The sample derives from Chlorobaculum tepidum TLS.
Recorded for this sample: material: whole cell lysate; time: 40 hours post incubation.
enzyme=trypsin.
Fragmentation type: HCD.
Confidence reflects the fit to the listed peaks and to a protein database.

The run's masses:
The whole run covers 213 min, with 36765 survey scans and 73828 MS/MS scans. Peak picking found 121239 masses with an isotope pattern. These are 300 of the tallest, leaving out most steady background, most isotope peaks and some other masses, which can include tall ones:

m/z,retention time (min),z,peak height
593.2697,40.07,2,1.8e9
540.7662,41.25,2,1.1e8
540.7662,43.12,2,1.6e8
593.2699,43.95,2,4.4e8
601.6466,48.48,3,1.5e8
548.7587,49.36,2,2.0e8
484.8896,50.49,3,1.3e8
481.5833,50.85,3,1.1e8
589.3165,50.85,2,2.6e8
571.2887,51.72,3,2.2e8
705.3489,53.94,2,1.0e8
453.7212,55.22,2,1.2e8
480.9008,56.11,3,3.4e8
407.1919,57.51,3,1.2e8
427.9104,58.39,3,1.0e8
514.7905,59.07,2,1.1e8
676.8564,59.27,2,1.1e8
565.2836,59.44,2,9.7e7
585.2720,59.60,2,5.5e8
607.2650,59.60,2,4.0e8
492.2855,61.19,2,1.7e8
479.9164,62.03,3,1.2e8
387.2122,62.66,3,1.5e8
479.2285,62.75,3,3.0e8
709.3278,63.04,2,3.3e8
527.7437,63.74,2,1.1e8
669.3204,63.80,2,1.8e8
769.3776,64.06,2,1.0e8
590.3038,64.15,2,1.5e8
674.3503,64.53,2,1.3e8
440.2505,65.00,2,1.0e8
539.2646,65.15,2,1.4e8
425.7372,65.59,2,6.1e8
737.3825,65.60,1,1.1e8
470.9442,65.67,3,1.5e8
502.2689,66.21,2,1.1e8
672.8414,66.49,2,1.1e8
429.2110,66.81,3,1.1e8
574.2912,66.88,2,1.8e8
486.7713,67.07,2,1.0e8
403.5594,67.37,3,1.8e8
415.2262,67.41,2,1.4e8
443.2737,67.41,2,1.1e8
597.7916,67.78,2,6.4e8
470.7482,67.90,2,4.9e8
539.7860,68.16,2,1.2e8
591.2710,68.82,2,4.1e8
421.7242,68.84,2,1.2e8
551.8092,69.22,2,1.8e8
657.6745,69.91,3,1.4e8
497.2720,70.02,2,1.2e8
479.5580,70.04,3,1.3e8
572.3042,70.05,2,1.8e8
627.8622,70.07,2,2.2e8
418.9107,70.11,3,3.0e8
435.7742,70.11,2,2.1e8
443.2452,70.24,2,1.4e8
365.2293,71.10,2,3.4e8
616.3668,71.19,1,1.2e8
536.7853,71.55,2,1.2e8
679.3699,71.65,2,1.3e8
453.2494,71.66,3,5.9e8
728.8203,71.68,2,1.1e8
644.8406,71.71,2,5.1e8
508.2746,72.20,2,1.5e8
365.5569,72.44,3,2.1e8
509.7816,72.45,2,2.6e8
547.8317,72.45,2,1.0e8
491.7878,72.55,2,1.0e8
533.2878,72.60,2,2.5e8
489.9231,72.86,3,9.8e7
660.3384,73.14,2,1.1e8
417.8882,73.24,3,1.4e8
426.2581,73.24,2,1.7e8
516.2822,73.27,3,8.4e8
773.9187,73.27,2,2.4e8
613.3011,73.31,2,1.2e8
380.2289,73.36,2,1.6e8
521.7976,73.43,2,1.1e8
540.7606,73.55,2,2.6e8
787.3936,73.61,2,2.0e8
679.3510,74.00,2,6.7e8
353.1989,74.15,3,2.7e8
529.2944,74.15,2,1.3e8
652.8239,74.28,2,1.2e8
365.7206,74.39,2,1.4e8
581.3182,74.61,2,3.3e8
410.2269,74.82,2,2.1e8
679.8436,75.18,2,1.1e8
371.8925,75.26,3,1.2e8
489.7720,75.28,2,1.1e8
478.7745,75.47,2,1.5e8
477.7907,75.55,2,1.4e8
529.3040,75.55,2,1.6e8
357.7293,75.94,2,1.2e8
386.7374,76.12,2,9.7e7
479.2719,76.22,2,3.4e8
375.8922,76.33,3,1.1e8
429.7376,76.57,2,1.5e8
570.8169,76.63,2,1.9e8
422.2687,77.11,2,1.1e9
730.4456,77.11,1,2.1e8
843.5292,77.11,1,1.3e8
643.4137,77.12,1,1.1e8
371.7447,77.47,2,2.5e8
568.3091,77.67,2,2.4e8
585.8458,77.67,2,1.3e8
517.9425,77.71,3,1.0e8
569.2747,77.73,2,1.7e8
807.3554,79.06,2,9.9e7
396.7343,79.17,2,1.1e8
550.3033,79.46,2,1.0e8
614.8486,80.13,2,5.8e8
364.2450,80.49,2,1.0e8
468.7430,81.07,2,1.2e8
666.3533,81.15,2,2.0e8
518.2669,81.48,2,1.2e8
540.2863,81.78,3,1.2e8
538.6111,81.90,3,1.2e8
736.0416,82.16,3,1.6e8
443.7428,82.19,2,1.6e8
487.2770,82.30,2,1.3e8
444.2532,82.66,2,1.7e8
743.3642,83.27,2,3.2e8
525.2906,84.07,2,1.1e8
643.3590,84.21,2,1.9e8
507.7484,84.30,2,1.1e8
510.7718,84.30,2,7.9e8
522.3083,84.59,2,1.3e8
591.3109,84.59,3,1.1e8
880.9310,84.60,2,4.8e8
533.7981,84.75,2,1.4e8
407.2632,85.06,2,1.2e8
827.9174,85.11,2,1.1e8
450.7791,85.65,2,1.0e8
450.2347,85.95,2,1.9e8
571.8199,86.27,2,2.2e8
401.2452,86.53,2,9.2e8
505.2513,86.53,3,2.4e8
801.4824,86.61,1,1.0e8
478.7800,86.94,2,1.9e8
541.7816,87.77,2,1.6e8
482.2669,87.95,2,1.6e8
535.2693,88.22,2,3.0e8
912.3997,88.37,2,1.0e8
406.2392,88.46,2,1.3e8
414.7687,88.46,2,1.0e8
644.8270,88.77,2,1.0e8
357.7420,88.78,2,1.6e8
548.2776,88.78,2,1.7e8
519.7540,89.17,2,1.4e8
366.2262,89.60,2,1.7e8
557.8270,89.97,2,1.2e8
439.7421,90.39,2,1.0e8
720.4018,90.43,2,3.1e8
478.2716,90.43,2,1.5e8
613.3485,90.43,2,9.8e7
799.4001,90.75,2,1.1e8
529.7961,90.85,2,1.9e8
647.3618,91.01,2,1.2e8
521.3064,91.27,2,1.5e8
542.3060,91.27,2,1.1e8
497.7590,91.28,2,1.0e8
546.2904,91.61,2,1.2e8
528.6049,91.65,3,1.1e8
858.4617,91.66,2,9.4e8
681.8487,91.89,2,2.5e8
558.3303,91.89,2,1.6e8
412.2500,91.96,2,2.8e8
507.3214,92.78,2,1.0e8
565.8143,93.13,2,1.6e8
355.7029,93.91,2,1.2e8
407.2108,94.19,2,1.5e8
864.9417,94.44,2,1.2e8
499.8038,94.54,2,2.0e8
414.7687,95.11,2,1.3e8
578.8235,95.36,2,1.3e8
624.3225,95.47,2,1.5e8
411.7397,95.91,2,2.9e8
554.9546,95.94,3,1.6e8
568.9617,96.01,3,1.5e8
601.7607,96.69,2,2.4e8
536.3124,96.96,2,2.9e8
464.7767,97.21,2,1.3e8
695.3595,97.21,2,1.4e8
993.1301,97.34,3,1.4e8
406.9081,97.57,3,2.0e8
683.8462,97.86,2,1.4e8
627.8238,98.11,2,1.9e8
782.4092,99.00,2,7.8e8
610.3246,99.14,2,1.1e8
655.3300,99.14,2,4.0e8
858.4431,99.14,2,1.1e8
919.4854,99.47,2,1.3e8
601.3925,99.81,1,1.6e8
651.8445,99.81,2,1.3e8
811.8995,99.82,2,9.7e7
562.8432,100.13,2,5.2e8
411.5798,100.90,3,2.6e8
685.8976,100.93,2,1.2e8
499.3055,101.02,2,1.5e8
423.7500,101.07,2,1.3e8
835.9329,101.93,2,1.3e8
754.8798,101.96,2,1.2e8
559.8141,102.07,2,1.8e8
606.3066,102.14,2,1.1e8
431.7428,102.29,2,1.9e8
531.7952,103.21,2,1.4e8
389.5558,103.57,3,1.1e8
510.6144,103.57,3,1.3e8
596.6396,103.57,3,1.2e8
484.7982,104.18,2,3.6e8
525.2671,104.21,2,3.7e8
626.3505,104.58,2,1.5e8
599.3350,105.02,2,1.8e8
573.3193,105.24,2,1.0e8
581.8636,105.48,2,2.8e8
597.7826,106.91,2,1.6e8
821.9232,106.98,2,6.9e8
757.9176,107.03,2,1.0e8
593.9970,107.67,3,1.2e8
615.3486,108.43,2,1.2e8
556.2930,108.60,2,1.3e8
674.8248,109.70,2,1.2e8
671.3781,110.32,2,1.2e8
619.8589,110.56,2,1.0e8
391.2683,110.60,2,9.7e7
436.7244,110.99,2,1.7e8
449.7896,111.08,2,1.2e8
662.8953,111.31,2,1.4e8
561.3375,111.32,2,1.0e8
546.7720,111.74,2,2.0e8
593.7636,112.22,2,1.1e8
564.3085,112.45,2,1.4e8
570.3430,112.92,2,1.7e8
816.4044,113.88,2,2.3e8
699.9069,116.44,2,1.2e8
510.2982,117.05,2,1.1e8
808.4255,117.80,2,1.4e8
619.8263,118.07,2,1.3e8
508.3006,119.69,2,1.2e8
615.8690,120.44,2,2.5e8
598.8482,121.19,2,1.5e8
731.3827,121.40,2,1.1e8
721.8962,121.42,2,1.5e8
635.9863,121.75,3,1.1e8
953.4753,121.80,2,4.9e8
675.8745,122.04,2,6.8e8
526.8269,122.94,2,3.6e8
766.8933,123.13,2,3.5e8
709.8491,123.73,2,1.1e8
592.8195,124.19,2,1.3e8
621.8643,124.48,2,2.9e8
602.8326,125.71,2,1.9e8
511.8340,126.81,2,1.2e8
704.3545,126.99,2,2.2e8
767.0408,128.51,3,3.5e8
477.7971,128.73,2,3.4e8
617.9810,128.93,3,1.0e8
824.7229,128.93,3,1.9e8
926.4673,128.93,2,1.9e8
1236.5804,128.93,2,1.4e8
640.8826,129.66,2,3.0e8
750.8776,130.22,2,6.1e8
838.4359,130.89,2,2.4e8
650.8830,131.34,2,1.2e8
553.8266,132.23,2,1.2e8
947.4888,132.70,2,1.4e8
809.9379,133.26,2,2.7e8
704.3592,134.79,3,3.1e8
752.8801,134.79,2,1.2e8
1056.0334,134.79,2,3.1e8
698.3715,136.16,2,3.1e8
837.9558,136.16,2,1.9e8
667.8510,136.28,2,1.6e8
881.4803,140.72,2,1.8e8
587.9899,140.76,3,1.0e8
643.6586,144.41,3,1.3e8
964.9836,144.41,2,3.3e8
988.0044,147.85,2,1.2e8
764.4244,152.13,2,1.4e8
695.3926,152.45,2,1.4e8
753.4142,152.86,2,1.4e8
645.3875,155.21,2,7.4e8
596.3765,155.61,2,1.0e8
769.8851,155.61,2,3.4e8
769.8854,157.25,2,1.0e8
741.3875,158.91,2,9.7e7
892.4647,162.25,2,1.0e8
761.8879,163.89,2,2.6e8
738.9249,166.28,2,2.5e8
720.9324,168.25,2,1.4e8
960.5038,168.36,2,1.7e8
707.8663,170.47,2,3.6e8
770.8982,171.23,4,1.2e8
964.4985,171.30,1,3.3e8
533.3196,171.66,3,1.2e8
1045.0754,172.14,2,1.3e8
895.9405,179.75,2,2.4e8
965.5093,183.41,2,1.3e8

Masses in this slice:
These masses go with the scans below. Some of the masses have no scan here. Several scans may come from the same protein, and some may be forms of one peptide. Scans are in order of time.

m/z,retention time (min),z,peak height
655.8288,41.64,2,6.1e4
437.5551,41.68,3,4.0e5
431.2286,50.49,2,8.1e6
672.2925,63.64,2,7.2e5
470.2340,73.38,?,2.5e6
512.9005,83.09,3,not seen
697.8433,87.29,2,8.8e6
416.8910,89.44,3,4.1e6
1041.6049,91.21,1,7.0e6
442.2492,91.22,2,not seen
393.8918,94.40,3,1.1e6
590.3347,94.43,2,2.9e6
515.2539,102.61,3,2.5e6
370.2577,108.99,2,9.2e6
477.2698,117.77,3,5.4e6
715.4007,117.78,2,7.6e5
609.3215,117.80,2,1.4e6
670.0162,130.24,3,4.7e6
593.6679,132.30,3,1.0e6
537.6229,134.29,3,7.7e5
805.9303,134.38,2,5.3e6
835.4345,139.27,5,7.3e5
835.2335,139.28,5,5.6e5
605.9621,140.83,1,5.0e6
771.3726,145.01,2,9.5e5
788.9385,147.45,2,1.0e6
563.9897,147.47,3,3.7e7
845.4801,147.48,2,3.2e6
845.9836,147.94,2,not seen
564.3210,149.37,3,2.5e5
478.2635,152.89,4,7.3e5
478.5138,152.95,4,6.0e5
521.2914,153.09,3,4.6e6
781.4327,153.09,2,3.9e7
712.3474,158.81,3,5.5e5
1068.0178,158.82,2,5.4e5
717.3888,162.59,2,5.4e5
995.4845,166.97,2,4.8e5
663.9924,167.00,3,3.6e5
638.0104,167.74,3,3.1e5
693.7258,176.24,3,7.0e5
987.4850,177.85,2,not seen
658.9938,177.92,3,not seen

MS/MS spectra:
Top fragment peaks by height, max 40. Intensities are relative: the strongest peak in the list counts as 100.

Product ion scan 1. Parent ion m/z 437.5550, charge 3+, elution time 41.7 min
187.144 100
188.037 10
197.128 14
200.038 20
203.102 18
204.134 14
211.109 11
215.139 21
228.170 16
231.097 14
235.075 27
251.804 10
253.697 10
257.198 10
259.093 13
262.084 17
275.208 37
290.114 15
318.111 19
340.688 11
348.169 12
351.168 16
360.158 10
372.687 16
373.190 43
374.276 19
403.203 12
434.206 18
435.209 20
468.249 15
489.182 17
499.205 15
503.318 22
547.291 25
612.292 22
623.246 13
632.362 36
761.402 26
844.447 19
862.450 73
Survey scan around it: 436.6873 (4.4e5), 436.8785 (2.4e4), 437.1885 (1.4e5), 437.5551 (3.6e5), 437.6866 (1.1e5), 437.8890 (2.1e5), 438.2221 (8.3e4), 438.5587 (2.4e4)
Marked peaks: y2 (275.208), y3 (374.276), y4 (503.318), y5 (632.362), y6 (761.402), y7 (862.450), b2 (235.075), y2-H2O (257.198), y7-H2O (844.447), b3-H2O (318.111), int(TEEE) (489.182)
First choice: SM[Oxidation]TITEEEVKK
Confidence: 99%
Alternative assignments: -

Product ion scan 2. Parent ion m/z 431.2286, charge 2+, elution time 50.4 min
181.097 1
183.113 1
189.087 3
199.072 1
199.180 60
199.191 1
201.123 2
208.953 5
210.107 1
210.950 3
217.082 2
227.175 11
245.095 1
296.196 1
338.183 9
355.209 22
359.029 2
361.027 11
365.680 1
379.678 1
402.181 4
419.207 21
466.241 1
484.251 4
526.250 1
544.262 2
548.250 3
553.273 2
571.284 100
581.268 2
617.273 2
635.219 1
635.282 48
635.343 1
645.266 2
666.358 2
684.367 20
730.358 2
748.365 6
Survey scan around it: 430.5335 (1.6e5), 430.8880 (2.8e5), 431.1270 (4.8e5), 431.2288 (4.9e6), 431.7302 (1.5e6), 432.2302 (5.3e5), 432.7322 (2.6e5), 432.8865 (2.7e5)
Marked peaks: y3 (419.207), y4 (548.250), y5 (635.282), y6 (748.365), b2 (227.175), y3-CH4SO (355.209), y3-NH3 (402.181), y4-CH4SO (484.251), y5-CH4SO (571.284), y5-H2O (617.273), y6-CH4SO (684.367), y6-H2O (730.358), y6-H2O²⁺ (365.680), b3-H2O (296.196), a2 (199.180), int(LS-H2O) (183.113), int(SE-CO) (189.087), int(SE-H2O) (199.072), int(LS) (201.123), int(SE) (217.082), int(PM[Oxidation]) (245.095)
First choice: LLSEPM[Oxidation]R
Confidence: 99%
Alternative assignments: -

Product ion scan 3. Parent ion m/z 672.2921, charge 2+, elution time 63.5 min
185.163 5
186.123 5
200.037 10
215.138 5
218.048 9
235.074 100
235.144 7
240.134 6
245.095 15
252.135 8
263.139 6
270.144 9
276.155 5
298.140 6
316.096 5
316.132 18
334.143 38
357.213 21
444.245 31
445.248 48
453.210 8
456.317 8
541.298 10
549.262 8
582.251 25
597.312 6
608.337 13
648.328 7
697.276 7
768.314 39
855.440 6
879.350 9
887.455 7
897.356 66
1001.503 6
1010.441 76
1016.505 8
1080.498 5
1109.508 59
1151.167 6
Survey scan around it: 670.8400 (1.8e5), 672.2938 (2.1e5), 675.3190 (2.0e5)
Marked peaks: y3 (453.210), y4 (582.251), y5 (697.276), y6 (768.314), y7 (897.356), y8 (1010.441), y9 (1109.508), b2 (235.074), b3 (334.143), y7-H2O (879.350), b3-CH4SO (270.144), b3-H2O (316.132)
First choice: SM[Oxidation]VIEADEYDR
Confidence: 99%
Alternative assignments: -

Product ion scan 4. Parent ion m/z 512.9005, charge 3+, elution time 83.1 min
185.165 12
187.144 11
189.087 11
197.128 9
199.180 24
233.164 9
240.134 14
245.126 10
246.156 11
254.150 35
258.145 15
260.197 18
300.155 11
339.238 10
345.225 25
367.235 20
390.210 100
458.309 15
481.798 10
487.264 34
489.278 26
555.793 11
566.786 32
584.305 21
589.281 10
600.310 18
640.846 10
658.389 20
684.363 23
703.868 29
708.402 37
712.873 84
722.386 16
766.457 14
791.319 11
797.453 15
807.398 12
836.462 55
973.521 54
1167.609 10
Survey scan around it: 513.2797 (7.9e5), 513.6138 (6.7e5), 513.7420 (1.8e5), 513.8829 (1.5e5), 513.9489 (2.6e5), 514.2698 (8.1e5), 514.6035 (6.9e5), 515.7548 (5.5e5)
Marked peaks: y4 (390.210), y5 (489.278), b7 (791.319), y2-NH3 (245.126), y6-NH3 (600.310), a2 (199.180), int(PGV) (254.150)
First choice: LIEPGVEEQVGASR + an iron(III) ion in place of three protons (+52.911 Da) (site open)
Confidence: 40%
Alternative assignments: -

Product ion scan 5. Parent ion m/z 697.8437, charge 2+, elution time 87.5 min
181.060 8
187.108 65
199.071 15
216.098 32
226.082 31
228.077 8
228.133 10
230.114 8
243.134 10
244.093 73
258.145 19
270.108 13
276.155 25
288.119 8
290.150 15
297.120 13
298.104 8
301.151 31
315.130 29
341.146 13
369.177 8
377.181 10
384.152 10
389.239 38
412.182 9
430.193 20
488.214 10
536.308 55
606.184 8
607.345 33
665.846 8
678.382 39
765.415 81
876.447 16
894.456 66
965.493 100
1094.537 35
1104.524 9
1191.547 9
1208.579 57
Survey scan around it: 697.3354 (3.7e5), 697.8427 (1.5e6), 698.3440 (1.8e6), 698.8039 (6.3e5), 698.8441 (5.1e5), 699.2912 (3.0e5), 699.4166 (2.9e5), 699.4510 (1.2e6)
Marked peaks: y2 (276.155), y3 (389.239), y4 (536.308), y5 (607.345), y6 (678.382), y7 (765.415), y8 (894.456), y9 (965.493), y10 (1094.537), y11 (1208.579), b2 (187.108), b3 (301.151), b4 (430.193), y2-H2O (258.145), y8-H2O (876.447), y11-NH3 (1191.547), b4-H2O (412.182), int(NE-CO) (216.098), int(NE-H2O) (226.082), int(SAA) (230.114), int(LE) (243.134), int(NE) (244.093), int(AES-H2O) (270.108), int(AES) (288.119), int(AAF) (290.150), int(NEA-H2O) (297.120), int(NEA) (315.130), int(SAAF) (377.181)
First choice: SVNEAESAAFLEK
Confidence: 99%
Alternative assignments: -

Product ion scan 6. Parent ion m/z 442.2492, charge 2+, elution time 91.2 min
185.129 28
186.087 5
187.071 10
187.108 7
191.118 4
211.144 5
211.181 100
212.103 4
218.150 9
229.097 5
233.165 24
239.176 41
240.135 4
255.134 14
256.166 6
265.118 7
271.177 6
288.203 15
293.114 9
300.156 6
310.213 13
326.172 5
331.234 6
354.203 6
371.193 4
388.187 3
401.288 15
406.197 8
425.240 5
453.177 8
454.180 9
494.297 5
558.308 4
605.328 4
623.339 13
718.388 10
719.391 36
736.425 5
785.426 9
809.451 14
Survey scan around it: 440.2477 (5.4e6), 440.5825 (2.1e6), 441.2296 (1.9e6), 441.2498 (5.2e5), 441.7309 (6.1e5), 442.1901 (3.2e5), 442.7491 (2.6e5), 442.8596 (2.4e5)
Marked peaks: y2 (218.150), y3 (331.234), y4 (494.297), y5 (623.339), y6 (736.425), y5-H2O (605.328), y6-NH3 (719.391), a2 (233.165), int(IEY-H2O) (388.187), int(IEY) (406.197)
First choice: FIEYLAK
Confidence: 99%
Alternative assignments: -

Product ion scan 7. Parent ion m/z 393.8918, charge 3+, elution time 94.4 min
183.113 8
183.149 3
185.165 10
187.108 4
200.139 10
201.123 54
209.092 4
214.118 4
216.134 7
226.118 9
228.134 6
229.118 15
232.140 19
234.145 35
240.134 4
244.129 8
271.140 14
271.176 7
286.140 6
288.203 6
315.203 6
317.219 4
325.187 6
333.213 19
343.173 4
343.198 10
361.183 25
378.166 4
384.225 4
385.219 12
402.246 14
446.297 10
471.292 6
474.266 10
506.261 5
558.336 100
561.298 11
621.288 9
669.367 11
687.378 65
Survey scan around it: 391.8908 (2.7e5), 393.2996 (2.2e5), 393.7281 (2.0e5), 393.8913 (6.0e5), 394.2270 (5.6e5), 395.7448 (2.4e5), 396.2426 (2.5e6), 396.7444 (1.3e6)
Marked peaks: y2 (234.145), y3 (333.213), y4 (446.297), b2 (244.129), b3 (343.198), b4 (506.261), b5 (621.288), b2-H2O (226.118), b3-H2O (325.187), a2 (216.134), a3 (315.203), int(VYD) (378.166)
First choice: DKVYDIIVSK
Confidence: 99%
Alternative assignments: -
Likely co-fragmented peptide: KSVVGFSLEGR, 3+, precursor 393.56. Ions: y2 (232.140), y3 (361.183), b5 (471.292), y4 (474.266), y5 (561.298)

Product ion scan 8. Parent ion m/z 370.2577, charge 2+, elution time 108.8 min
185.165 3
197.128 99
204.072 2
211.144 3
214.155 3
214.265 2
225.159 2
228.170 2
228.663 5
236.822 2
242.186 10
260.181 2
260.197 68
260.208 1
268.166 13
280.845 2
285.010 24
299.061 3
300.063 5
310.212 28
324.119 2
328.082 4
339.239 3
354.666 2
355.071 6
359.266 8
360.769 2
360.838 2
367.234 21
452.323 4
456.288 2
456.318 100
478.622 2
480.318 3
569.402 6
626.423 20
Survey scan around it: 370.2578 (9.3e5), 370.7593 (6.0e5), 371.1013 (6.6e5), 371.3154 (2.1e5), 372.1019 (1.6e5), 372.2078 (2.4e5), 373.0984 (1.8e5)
Marked peaks: y2 (260.197), y3 (359.266), y4 (456.318), y4²⁺ (228.663), y5 (569.402), y6 (626.423), b5 (480.318), y2-H2O (242.186), a5 (452.323), int(PV) (197.128), int(IP) (211.144), int(GIP) (268.166), int(IPV) (310.212), int(GIPV) (367.234)
First choice: LGIPVIK
Confidence: 99%
Alternative assignments: -

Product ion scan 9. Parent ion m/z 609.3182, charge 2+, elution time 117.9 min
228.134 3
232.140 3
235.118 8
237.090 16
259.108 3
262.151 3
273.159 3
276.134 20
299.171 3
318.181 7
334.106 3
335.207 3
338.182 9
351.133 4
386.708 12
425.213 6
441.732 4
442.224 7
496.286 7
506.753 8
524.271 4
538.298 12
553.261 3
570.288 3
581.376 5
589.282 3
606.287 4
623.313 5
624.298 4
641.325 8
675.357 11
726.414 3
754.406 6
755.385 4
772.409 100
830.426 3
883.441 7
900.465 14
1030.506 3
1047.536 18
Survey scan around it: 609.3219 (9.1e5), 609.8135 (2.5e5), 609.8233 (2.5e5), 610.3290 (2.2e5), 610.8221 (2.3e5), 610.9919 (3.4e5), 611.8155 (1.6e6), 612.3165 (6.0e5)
Marked peaks: y2 (262.151), y3 (425.213), y4 (538.298), y5 (675.357), y5²⁺ (338.182), y6 (772.409), y6²⁺ (386.708), y7 (900.465), y8 (1047.536), y8²⁺ (524.271), b3 (318.181), y6-NH3 (755.385), y7-NH3 (883.441), y7-H2O²⁺ (441.732), y7-NH3²⁺ (442.224), y8-NH3 (1030.506), int(PH) (235.118), int(FQ) (276.134)
First choice: AVFQPHLYSR
Confidence: 90%
Alternative assignments: -

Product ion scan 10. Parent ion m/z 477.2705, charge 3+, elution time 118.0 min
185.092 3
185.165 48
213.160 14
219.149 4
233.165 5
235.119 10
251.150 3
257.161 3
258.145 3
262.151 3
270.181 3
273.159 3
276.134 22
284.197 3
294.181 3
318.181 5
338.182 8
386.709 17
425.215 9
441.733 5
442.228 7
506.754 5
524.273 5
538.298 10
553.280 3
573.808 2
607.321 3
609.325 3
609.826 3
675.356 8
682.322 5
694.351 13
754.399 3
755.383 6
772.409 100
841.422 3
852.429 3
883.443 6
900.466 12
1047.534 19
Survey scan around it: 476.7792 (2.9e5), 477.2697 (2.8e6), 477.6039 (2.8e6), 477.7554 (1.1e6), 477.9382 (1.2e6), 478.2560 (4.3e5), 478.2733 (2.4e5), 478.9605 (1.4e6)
Against scan 9, this peptide measures about 212.17 Da heavier. Shared peaks include that scan's y4, y5, y5²⁺, y6, y6²⁺, y7, y8 and y8²⁺.
Marked peaks: y2 (262.151), y3 (425.215), y4 (538.298), y5 (675.356), y5²⁺ (338.182), y6 (772.409), y6²⁺ (386.709), y7 (900.466), y8 (1047.534), y8²⁺ (524.273), y9²⁺ (573.808), y10²⁺ (609.325), b2 (213.160), b3 (284.197), y6-H2O (754.399), y6-NH3 (755.383), y7-NH3 (883.443), y7-H2O²⁺ (441.733), y7-NH3²⁺ (442.228), a2 (185.165), int(PH) (235.119), int(HL) (251.150), int(VAV) (270.181), int(FQ) (276.134), int(AVF) (318.181), y10²⁺ 13C (609.826)
First choice: IVAVFQPHLYSR
Confidence: 99%
Alternative assignments: -

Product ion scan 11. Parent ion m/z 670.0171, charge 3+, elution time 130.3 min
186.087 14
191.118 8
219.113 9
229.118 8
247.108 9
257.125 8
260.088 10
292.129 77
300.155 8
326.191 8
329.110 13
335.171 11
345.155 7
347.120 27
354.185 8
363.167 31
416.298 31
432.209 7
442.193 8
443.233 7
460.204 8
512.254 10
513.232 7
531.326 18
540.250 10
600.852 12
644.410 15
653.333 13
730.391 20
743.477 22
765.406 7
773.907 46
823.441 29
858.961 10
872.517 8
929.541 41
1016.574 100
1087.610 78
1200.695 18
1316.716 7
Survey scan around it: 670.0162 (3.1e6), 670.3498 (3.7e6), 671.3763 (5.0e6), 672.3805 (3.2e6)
Marked peaks: y3 (416.298), y4 (531.326), y5 (644.410), y6 (743.477), y7 (872.517), y8 (929.541), y9 (1016.574), y10 (1087.610), y11 (1200.695), y11²⁺ (600.852), y14²⁺ (730.391), y15²⁺ (773.907), y16²⁺ (823.441), y17²⁺ (858.961), b3 (292.129), b4 (363.167), b4-H2O (345.155), a4 (335.171), int(FA-CO) (191.118), int(FA) (219.113), int(DL) (229.118), int(GSD) (260.088), int(DLA) (300.155), int(SGSD) (347.120)
First choice: SGFAVSGSDLASGEVIDKLR
Confidence: 99%
Alternative assignments: -

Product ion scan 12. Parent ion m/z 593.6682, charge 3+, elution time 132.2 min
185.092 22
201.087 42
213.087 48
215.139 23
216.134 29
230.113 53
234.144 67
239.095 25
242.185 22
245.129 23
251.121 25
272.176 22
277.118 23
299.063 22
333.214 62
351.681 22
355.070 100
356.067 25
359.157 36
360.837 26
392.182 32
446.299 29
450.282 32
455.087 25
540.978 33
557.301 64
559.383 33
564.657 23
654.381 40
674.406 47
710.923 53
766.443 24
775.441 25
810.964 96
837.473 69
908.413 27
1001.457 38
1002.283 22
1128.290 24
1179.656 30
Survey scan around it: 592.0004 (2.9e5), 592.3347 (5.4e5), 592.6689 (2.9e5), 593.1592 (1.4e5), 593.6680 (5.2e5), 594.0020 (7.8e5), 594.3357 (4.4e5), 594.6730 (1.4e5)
Relative to scan 7, this peptide measures about 599.33 Da heavier. Shared peaks include that scan's y2, y3 and y4.
Marked peaks: y2 (234.144), y3 (333.214), y4 (446.299), y5 (559.383), y6 (674.406), y7 (837.473), y10 (1179.656), y11²⁺ (654.381), y12²⁺ (710.923), y13²⁺ (775.441), y14²⁺ (810.964), y14³⁺ (540.978), y15³⁺ (564.657), b3 (230.113), b4 (359.157), y2-H2O (216.134), y4-NH3²⁺ (215.139), y13-H2O²⁺ (766.443), int(AE) (201.087), int(IK) (242.185), int(YDI) (392.182)
First choice: SAAEIKDKVYDIIVSK
Confidence: 99%
Alternative assignments: -

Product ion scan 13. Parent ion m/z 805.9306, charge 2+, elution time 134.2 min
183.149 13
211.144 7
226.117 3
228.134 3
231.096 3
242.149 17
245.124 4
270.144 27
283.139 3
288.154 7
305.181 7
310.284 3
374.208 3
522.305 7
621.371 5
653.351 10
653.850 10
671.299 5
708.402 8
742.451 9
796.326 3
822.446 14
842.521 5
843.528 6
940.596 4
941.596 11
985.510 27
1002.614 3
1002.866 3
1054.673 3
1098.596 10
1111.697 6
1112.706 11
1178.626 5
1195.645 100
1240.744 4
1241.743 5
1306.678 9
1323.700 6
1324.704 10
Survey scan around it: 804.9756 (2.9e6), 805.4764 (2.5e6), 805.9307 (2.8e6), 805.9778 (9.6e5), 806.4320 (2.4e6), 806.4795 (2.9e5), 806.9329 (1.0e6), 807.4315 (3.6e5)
Marked peaks: y4 (522.305), y5 (621.371), y6 (708.402), y7 (822.446), y8 (985.510), y9 (1098.596), y10 (1195.645), y11 (1323.700), b3 (288.154), y2-NH3 (245.124), y10-NH3 (1178.626), y11-NH3 (1306.678), y11-H2O²⁺ (653.351), y11-NH3²⁺ (653.850), b3-H2O (270.144), int(PI-CO) (183.149), int(PI) (211.144), int(QP) (226.117), int(IQ) (242.149), int(PIY) (374.208)
First choice: SSIQPIYNSVFLSR
Confidence: 99%
Alternative assignments: -

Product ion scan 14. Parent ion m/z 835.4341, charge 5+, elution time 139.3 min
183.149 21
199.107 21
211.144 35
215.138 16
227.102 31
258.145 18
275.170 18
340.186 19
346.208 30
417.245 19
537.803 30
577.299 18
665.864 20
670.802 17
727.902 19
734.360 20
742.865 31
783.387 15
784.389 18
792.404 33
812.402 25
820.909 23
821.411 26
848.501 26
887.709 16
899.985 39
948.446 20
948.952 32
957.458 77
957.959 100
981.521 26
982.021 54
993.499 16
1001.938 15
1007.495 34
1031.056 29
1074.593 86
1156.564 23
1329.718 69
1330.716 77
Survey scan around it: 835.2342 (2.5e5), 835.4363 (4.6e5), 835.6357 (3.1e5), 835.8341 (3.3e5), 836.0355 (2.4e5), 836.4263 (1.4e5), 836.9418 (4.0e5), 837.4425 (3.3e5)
Marked peaks: y2 (275.170), y3 (346.208), y4 (417.245), y13²⁺ (727.902), y17²⁺ (899.985), y18²⁺ (981.521), y19²⁺ (1031.056), b14²⁺ (742.865), b15²⁺ (792.404), b16²⁺ (820.909), b19²⁺ (957.458), y2-NH3 (258.145), b15-H2O²⁺ (783.387), b16-NH3²⁺ (812.402), b19-H2O²⁺ (948.446), b19-NH3²⁺ (948.952), a2 (215.138), int(PE-CO) (199.107), int(PE) (227.102), b16²⁺ 13C (821.411), b19²⁺ 13C (957.959), y18²⁺ 13C (982.021)
First choice: ELGAVIHQGHQAENVGASDVVVYSSAVRPESNVEILAAQK picked at isotope +1
Confidence: 90%
Alternative assignments: -

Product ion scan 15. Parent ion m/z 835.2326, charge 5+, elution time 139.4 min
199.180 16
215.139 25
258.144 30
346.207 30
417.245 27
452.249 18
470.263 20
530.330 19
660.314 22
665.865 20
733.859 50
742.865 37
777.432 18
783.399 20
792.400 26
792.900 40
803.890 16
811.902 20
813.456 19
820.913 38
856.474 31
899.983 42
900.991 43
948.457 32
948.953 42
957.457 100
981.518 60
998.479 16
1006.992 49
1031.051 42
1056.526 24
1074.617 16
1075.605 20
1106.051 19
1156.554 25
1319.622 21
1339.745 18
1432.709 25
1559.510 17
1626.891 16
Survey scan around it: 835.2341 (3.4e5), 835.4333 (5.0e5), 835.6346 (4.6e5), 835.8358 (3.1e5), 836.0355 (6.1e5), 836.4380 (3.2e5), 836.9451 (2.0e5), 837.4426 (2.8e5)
Marked peaks: y3 (346.207), y4 (417.245), y5 (530.330), y14²⁺ (777.432), y16²⁺ (856.474), y17²⁺ (899.983), y18²⁺ (981.518), y19²⁺ (1031.051), b5 (470.263), b14²⁺ (742.865), b15²⁺ (792.400), b16²⁺ (820.913), b19²⁺ (957.457), b20²⁺ (1006.992), b21²⁺ (1056.526), b22²⁺ (1106.051), y2-NH3 (258.144), b5-H2O (452.249), b14-H2O²⁺ (733.859), b15-H2O²⁺ (783.399), b16-H2O²⁺ (811.902), b19-H2O²⁺ (948.457), b19-NH3²⁺ (948.953), b20-NH3²⁺ (998.479), a2 (215.139), b15²⁺ 13C (792.900)
First choice: ELGAVIHQGHQAENVGASDVVVYSSAVRPESNVEILAAQK
Confidence: 90%
Alternative assignments: -

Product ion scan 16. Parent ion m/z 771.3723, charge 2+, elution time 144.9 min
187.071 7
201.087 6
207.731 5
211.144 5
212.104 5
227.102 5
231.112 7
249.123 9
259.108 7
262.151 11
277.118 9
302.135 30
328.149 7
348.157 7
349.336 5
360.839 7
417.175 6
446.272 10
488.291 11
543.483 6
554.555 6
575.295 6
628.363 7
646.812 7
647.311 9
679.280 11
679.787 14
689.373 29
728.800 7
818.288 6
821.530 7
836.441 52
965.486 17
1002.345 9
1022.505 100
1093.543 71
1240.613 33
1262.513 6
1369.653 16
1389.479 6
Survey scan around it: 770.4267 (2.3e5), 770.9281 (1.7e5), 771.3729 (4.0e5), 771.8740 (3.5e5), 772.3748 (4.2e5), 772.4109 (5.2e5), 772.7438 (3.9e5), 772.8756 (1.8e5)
Marked peaks: y2 (262.151), y4 (446.272), y6 (689.373), y7 (836.441), y8 (965.486), y9 (1022.505), y10 (1093.543), y11 (1240.613), y12 (1369.653), b3 (302.135), int(GE) (187.071), int(AE) (201.087), int(EF-CO) (249.123), int(EF-H2O) (259.108), int(EF) (277.118), int(AEF) (348.157)
First choice: TAEFAGEFGWALSR
Confidence: 99%
Alternative assignments: -

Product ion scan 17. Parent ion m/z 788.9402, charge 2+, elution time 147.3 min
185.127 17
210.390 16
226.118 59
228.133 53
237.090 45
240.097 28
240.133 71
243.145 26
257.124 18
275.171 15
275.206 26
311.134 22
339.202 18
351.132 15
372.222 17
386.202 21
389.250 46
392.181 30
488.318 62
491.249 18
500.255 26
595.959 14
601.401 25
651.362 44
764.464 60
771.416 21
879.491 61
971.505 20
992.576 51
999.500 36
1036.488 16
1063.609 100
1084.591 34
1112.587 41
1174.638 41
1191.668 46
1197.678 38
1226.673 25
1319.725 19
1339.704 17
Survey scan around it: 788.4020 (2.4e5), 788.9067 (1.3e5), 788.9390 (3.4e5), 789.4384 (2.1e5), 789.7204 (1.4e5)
Marked peaks: y2 (275.206), y3 (389.250), y4 (488.318), y5 (601.401), y6 (764.464), y7 (879.491), y8 (992.576), y9 (1063.609), y10 (1191.668), y11 (1319.725), b4 (386.202), y3-NH3 (372.222), y10-NH3 (1174.638), y11-H2O²⁺ (651.362), b3-H2O (240.133), int(AI) (185.127), int(VQ) (228.133), int(NK) (243.145), int(QQ) (257.124), int(IDY) (392.181), int(DYIV) (491.249)
First choice: GTVQQAIDYIVNKK
Confidence: 99%
Alternative assignments: -

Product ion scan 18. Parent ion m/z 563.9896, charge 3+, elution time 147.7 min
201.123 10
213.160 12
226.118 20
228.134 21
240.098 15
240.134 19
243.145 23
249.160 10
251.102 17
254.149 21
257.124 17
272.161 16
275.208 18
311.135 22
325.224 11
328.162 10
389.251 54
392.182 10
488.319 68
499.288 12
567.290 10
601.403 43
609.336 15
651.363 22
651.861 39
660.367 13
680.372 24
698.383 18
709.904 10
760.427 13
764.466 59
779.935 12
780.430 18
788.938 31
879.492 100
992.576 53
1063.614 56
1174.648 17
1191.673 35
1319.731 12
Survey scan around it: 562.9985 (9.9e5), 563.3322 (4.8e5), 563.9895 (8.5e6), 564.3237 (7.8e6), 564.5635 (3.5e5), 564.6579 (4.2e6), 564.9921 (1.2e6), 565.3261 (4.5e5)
Against scan 17, this peptide measures about 113.08 Da heavier. The two peak together, so the shorter may have broken off the longer in the ion source. Recurring here: that scan's y4, y5, y6, y7, y8, y9, y10 and y11. Moved by the same mass: scan 17's b4 to 499.288 (b5 here).
Marked peaks: y2 (275.208), y3 (389.251), y4 (488.319), y5 (601.403), y6 (764.466), y7 (879.492), y8 (992.576), y9 (1063.614), y10 (1191.673), y11 (1319.731), y11²⁺ (660.367), y12²⁺ (709.904), y13²⁺ (760.427), y14²⁺ (788.938), b3 (272.161), b5 (499.288), b7 (698.383), y10-NH3 (1174.648), y11-H2O²⁺ (651.363), y11-NH3²⁺ (651.861), y14-H2O²⁺ (779.935), y14-NH3²⁺ (780.430), b3-H2O (254.149), b6-H2O (609.336), b7-H2O (680.372), int(TV) (201.123), int(IV) (213.160), int(VQ) (228.134), int(NK) (243.145), int(QQ) (257.124), int(QQA) (328.162), int(IDY) (392.182)
First choice: IGTVQQAIDYIVNKK
Confidence: 99%
Alternative assignments: -

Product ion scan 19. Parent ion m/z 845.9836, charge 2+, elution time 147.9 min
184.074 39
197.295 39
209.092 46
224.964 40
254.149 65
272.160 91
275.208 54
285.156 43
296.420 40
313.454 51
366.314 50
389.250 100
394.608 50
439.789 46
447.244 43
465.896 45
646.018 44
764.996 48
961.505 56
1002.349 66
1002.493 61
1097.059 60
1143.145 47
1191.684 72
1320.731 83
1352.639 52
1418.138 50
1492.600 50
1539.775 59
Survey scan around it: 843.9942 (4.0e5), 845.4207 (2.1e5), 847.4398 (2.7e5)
Marked peaks: y2 (275.208), y3 (389.250), y10 (1191.684), b3 (272.160), b3-H2O (254.149)
First choice: IGTVQQAIDYIVNKK picked at isotope +1
Confidence: 55%
Alternative assignments: -

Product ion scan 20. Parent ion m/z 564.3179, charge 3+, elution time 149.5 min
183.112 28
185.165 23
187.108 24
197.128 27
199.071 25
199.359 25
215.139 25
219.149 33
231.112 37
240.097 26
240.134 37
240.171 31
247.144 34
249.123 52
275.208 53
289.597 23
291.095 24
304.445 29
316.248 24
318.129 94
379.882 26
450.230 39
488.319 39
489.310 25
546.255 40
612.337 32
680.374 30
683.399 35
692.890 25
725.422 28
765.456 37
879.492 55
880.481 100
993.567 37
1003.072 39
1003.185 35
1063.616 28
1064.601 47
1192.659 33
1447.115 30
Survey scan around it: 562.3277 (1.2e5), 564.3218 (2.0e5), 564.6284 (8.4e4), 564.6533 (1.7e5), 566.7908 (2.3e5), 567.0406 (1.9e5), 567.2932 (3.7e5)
Relative to scan 18, this peptide measures about 0.98 Da heavier. Recurring here: that scan's y2. Moved by the same mass: scan 18's y4 to 489.310, y6 to 765.456, y7 to 880.481, y8 to 993.567, y9 to 1064.601.
Marked peaks: y2 (275.208), y4 (489.310), y6 (765.456), y7 (880.481), y8 (993.567), y9 (1064.601), y10 (1192.659), y3-NH3²⁺ (187.108), b7-H2O (680.374)
First choice: IGTVQQAIDYIVN[Deamidated]KK
Confidence: 95%
Alternative assignments: -

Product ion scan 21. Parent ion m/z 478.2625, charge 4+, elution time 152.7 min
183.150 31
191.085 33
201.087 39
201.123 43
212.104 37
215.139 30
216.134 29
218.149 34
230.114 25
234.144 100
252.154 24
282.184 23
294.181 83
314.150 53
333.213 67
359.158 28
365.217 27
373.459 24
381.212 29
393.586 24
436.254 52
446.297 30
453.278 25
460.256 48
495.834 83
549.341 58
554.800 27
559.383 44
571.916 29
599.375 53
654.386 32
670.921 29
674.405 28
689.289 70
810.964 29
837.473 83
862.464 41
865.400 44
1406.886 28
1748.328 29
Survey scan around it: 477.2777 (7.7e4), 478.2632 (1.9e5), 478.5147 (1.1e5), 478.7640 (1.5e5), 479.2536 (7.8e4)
Against scan 12, the neutral mass is about 131.04 Da heavier. The peaks in common include that scan's y2, y3, y4, y5, y6, y7, y11²⁺ and y14²⁺.
Marked peaks: y2 (234.144), y3 (333.213), y4 (446.297), y5 (559.383), y6 (674.405), y7 (837.473), y11²⁺ (654.386), y14²⁺ (810.964), y2-H2O (216.134), y4-NH3²⁺ (215.139), y8-NH3²⁺ (460.256), a2 (191.085), int(SAA-H2O) (212.104), int(SAA) (230.114), int(SAAE) (359.158)
First choice: MSAAEIKDKVYDIIVSK
Confidence: 99%
Alternative assignments: -

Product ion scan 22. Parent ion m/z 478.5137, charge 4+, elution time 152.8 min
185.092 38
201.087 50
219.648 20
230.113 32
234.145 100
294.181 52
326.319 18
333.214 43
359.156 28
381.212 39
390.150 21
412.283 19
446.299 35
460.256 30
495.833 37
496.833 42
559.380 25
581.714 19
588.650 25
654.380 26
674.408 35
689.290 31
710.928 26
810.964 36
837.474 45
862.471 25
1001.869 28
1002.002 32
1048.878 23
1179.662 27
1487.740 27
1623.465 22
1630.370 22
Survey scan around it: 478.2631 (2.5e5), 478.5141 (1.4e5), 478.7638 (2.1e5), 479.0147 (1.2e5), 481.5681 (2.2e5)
Marked peaks: y2 (234.145), y3 (333.214), y4 (446.299), y5 (559.380), y6 (674.408), y7 (837.474), y10 (1179.662), y11²⁺ (654.380), y12²⁺ (710.928), y14²⁺ (810.964), b16³⁺ (588.650), y8-NH3²⁺ (460.256), int(AE) (201.087), int(SAA) (230.113), int(SAAE) (359.156)
First choice: MSAAEIKDKVYDIIVSK picked at isotope +1
Confidence: 99%
Alternative assignments: -

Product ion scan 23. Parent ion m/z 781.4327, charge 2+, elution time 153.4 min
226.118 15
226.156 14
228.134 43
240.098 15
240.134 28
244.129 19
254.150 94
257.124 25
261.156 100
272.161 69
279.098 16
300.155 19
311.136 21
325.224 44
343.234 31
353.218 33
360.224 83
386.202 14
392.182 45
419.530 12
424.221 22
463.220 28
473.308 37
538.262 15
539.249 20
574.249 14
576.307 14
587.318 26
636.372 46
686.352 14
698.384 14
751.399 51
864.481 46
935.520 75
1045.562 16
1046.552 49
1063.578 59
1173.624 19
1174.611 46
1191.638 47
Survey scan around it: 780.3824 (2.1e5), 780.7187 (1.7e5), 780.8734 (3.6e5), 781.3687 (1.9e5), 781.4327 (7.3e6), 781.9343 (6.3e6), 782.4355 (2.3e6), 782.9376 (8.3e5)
Relative to scan 18, the neutral mass is about 128.10 Da lighter. The peaks in common include scan 18's b3 and b7. Moved by the same mass: that scan's y3 to 261.156 (y2 here), y4 to 360.224 (y3 here), y5 to 473.308 (y4 here), y6 to 636.372 (y5 here), y7 to 751.399 (y6 here).
Marked peaks: y2 (261.156), y3 (360.224), y4 (473.308), y5 (636.372), y6 (751.399), y7 (864.481), y8 (935.520), y9 (1063.578), y10 (1191.638), b3 (272.161), b7 (698.384), y2-NH3 (244.129), y9-H2O (1045.562), y9-NH3 (1046.552), y10-H2O (1173.624), y10-NH3 (1174.611), y10-H2O²⁺ (587.318), b3-H2O (254.150), b4-H2O (353.218), int(VQ) (228.134), int(QQ) (257.124), int(DY) (279.098), int(AID) (300.155), int(GTVQ) (386.202), int(IDY) (392.182), int(AIDY) (463.220)
First choice: IGTVQQAIDYIVNK
Confidence: 99%
Alternative assignments: -

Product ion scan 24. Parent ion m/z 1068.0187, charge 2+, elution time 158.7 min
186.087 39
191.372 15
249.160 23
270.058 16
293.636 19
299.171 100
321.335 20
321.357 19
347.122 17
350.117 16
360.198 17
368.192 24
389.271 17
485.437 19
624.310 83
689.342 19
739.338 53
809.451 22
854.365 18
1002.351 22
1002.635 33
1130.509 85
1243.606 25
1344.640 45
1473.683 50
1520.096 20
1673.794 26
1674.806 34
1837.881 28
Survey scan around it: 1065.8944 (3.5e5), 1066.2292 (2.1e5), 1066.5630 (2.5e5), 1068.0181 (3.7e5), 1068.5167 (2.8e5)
Marked peaks: y3 (360.198), y5 (624.310), y6 (739.338), y7 (854.365), y9 (1130.509), y10 (1243.606), y11 (1344.640), y12 (1473.683), y14 (1673.794), b2 (186.087), b3 (299.171), b14 (1674.806)
First choice: NALYSLETIYIDDYTGQR
Confidence: 99%
Alternative assignments: -

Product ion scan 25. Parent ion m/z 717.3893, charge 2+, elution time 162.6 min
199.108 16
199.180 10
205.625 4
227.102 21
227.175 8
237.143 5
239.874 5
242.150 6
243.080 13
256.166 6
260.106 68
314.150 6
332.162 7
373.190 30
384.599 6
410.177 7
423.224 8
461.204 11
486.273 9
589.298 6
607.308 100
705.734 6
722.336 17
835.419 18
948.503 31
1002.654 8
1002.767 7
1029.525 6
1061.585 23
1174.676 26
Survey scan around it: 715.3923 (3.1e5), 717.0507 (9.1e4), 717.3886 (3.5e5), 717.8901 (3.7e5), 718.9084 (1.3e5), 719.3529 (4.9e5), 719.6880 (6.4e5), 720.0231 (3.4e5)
Marked peaks: y3 (423.224), y5 (607.308), y6 (722.336), y7 (835.419), y8 (948.503), y9 (1061.585), y10 (1174.676), b2 (260.106), b3 (373.190), b4 (486.273), y5-H2O (589.298), b2-NH3 (243.080), int(LL-CO) (199.180), int(LL) (227.175), int(QL) (242.150), int(PSF-H2O) (314.150), int(PSF) (332.162), int(PSFE) (461.204)
First choice: MQLLLLDPSFEK
Confidence: 99%
Alternative assignments: -

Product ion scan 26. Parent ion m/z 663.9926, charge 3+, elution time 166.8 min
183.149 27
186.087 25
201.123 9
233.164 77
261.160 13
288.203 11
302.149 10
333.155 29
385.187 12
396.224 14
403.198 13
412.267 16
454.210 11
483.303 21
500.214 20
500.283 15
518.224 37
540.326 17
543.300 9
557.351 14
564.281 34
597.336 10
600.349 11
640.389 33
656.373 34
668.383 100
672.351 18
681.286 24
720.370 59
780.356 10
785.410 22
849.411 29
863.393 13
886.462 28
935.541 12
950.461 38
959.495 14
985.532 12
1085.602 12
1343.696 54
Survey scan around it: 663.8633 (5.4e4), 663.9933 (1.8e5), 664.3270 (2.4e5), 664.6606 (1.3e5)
Marked peaks: y2 (288.203), y4 (564.281), y6 (720.370), y7 (849.411), y8 (950.461), b2 (261.160), y4-CH4SO (500.283), y6-CH4SO (656.373), y7-CH4SO (785.410), y8-CH4SO (886.462), y9-CH4SO (985.532), a2 (233.164), int(PGF) (302.149), int(PGFT) (403.198), int(PGFTD) (518.224), int(PGFTDY) (681.286)
First choice: FIPGFTDYVTEGVEM[Oxidation]LR
Confidence: 90%
Alternative assignments: -
Likely co-fragmented peptide: RLAAAGQPIGQFVPSSIAQYIAEHK, 4+, precursor 663.86. Ions: b4 (412.267), b5 (483.303), b6 (540.326), y5 (597.336), b7 (668.383), b10 (935.541), y8 (959.495), y12 (1343.696)

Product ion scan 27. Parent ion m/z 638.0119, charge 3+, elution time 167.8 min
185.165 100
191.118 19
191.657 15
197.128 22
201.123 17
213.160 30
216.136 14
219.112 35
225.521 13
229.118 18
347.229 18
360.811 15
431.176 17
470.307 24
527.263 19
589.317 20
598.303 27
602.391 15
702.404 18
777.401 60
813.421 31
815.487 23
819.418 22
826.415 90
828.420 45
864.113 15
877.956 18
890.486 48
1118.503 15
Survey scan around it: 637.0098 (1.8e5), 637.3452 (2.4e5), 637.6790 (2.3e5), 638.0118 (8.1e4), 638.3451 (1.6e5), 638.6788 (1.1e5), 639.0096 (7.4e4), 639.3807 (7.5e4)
Marked peaks: y3 (347.229), y7 (777.401), y8 (890.486), b5 (527.263), b6 (598.303), b8 (826.415), y2-H2O (216.136), int(SDID) (431.176)
First choice: MPLNAAIDPVLSDIDLSK
Confidence: 90%
Alternative assignments: -

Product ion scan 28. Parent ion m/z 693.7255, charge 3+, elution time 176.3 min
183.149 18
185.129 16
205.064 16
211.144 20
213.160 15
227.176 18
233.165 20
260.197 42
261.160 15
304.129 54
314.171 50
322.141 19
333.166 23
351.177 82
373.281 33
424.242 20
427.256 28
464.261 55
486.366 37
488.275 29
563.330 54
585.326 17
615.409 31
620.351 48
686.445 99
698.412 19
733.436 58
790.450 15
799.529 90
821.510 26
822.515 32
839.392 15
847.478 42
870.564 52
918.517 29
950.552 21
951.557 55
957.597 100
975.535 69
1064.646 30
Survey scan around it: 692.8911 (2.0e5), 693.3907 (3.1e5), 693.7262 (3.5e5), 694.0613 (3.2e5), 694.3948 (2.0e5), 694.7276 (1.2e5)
Marked peaks: y2 (260.197), y3 (373.281), y4 (486.366), y5 (615.409), y6 (686.445), y7 (799.529), y8 (870.564), y9 (957.597), b3 (351.177), b4 (464.261), b5 (563.330), b6 (620.351), b7 (733.436), b8 (790.450), b9 (847.478), b9²⁺ (424.242), b10 (918.517), b11 (975.535), b11²⁺ (488.275), b3-H2O (333.166), int(AI) (185.129), int(GM[Oxidation]) (205.064), int(IV) (213.160), int(LL) (227.176), int(IAE) (314.171), int(IAEL) (427.256)
First choice: NVHIVGIGGAGM[Oxidation]SAIAELLLK
Confidence: 99%
Alternative assignments: -

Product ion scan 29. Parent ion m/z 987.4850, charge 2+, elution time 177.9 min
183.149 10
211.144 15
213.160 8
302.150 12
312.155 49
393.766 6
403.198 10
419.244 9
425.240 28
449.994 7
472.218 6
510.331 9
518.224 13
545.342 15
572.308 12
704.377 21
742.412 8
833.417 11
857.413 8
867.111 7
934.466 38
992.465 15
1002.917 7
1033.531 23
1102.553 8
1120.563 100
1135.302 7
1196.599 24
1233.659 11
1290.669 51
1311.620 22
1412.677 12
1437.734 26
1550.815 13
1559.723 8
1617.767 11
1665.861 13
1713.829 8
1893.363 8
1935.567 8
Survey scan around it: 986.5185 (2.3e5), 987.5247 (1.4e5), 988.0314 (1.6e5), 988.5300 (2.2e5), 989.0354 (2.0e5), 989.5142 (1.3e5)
Compared with scan 26, the neutral mass is about 16.00 Da lighter. Shifted by that mass: that scan's y6 to 704.377, y7 to 833.417, y8 to 934.466.
Marked peaks: y3 (419.244), y6 (704.377), y7 (833.417), y8 (934.466), y9 (1033.531), y10 (1196.599), y11 (1311.620), y12 (1412.677), y13 (1559.723), y15 (1713.829), y15²⁺ (857.413), int(PGF) (302.150), int(PGFT) (403.198), int(PGFTD) (518.224)
First choice: FIPGFTDYVTEGVEMLR
Confidence: 99%
Alternative assignments: -

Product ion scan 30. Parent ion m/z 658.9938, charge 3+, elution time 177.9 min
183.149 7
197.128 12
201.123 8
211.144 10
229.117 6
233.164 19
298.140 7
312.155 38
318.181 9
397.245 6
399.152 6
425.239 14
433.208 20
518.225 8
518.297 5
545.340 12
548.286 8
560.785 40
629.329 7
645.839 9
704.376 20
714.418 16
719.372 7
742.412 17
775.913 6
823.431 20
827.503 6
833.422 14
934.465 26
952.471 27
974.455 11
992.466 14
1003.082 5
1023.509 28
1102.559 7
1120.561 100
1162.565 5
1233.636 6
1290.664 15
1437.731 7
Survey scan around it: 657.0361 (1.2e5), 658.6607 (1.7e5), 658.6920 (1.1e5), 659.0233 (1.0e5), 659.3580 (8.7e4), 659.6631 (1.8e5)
Marked peaks: y4 (548.286), y6 (704.376), y7 (833.422), y8 (934.465), a2 (233.164)
First choice: FIPGFTDYVTEGVEMLR picked at isotope +1
Confidence: 90%
Alternative assignments: -

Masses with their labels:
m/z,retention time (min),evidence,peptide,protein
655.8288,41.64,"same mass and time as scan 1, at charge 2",SM[Oxidation]TITEEEVKK,"Transcriptional regulator, ArsR family (Q8KEP0)"
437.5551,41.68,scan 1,SM[Oxidation]TITEEEVKK,"Transcriptional regulator, ArsR family (Q8KEP0)"
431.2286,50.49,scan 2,LLSEPM[Oxidation]R,"Transcriptional regulator, ArsR family (Q8KEP0)"
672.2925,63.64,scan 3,SM[Oxidation]VIEADEYDR,murC
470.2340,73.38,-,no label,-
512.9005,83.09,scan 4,LIEPGVEEQVGASR + an iron(III) ion in place of three protons (+52.911 Da) (site open) (only a guess),"DUF2971 domain-containing protein (Q8KC37), if the peptide is right"
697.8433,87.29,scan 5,SVNEAESAAFLEK,Uncharacterized protein (Q8KCU6)
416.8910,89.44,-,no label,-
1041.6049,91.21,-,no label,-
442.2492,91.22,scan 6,FIEYLAK,Uncharacterized protein (Q8KCU6)
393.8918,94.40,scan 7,DKVYDIIVSK,acpP
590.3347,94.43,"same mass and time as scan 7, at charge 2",DKVYDIIVSK,acpP
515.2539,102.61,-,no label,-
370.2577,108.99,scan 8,LGIPVIK,murC
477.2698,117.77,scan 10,IVAVFQPHLYSR,murC
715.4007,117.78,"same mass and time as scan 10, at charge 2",IVAVFQPHLYSR,murC
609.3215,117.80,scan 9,AVFQPHLYSR,murC
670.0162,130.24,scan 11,SGFAVSGSDLASGEVIDKLR,murC
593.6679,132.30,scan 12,SAAEIKDKVYDIIVSK,acpP
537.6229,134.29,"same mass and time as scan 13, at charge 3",SSIQPIYNSVFLSR,Uncharacterized protein (Q8KCU6)
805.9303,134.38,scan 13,SSIQPIYNSVFLSR,Uncharacterized protein (Q8KCU6)
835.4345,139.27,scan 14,ELGAVIHQGHQAENVGASDVVVYSSAVRPESNVEILAAQK picked at isotope +1,murC
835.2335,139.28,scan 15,ELGAVIHQGHQAENVGASDVVVYSSAVRPESNVEILAAQK,murC
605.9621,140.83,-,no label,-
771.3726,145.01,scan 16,TAEFAGEFGWALSR,murC
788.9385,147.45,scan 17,GTVQQAIDYIVNKK,acpP
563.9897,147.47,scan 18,IGTVQQAIDYIVNKK,acpP
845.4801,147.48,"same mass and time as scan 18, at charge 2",IGTVQQAIDYIVNKK,acpP
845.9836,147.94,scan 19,IGTVQQAIDYIVNKK picked at isotope +1 (uncertain),"acpP, if the peptide is right"
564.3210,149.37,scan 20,IGTVQQAIDYIVN[Deamidated]KK,acpP
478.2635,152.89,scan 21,MSAAEIKDKVYDIIVSK,acpP
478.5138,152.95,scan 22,MSAAEIKDKVYDIIVSK picked at isotope +1,acpP
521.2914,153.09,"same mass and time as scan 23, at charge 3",IGTVQQAIDYIVNK,acpP
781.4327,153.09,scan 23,IGTVQQAIDYIVNK,acpP
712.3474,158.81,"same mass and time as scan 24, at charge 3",NALYSLETIYIDDYTGQR,Uncharacterized protein (Q8KCU6)
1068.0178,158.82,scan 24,NALYSLETIYIDDYTGQR,Uncharacterized protein (Q8KCU6)
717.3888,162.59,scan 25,MQLLLLDPSFEK,Uncharacterized protein (Q8KCU6)
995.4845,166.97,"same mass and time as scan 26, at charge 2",FIPGFTDYVTEGVEM[Oxidation]LR,Uncharacterized protein (Q8KCU6)
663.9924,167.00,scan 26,FIPGFTDYVTEGVEM[Oxidation]LR,Uncharacterized protein (Q8KCU6)
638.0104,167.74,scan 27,MPLNAAIDPVLSDIDLSK,DUF2971 domain-containing protein (Q8KC37)
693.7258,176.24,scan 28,NVHIVGIGGAGM[Oxidation]SAIAELLLK,murC
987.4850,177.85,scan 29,FIPGFTDYVTEGVEMLR,Uncharacterized protein (Q8KCU6)
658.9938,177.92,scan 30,FIPGFTDYVTEGVEMLR picked at isotope +1,Uncharacterized protein (Q8KCU6)

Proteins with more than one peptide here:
- Scans 1 and 2: 2 peptides of Transcriptional regulator, ArsR family (CT0646, Q8KEP0). These scans cover residues 4-14 and 33-39 of its 129 residues.
- Scans 3, 8, 9, 10, 11, 14, 15, 16 and 28: 8 peptides of UDP-N-acetylmuramate--L-alanine ligase (murC, Q8KGD5). These scans cover residues 11-98, 161-171 and 357-382 of its 475 residues.
- Scans 5, 6, 13, 24, 25, 26, 29 and 30: 6 peptides of Uncharacterized protein (CT1314, Q8KCU6). These scans cover residues 85-102, 137-160, 184-197, 267-278 and 303-315 of its 442 residues.
- Scans 7, 12, 17, 18, 20, 21, 22 and 23: 6 peptides of Acyl carrier protein (acpP, Q8KAN9). These scans cover residues 1-17 and 65-79 of its 81 residues. Scan 19 may belong here too.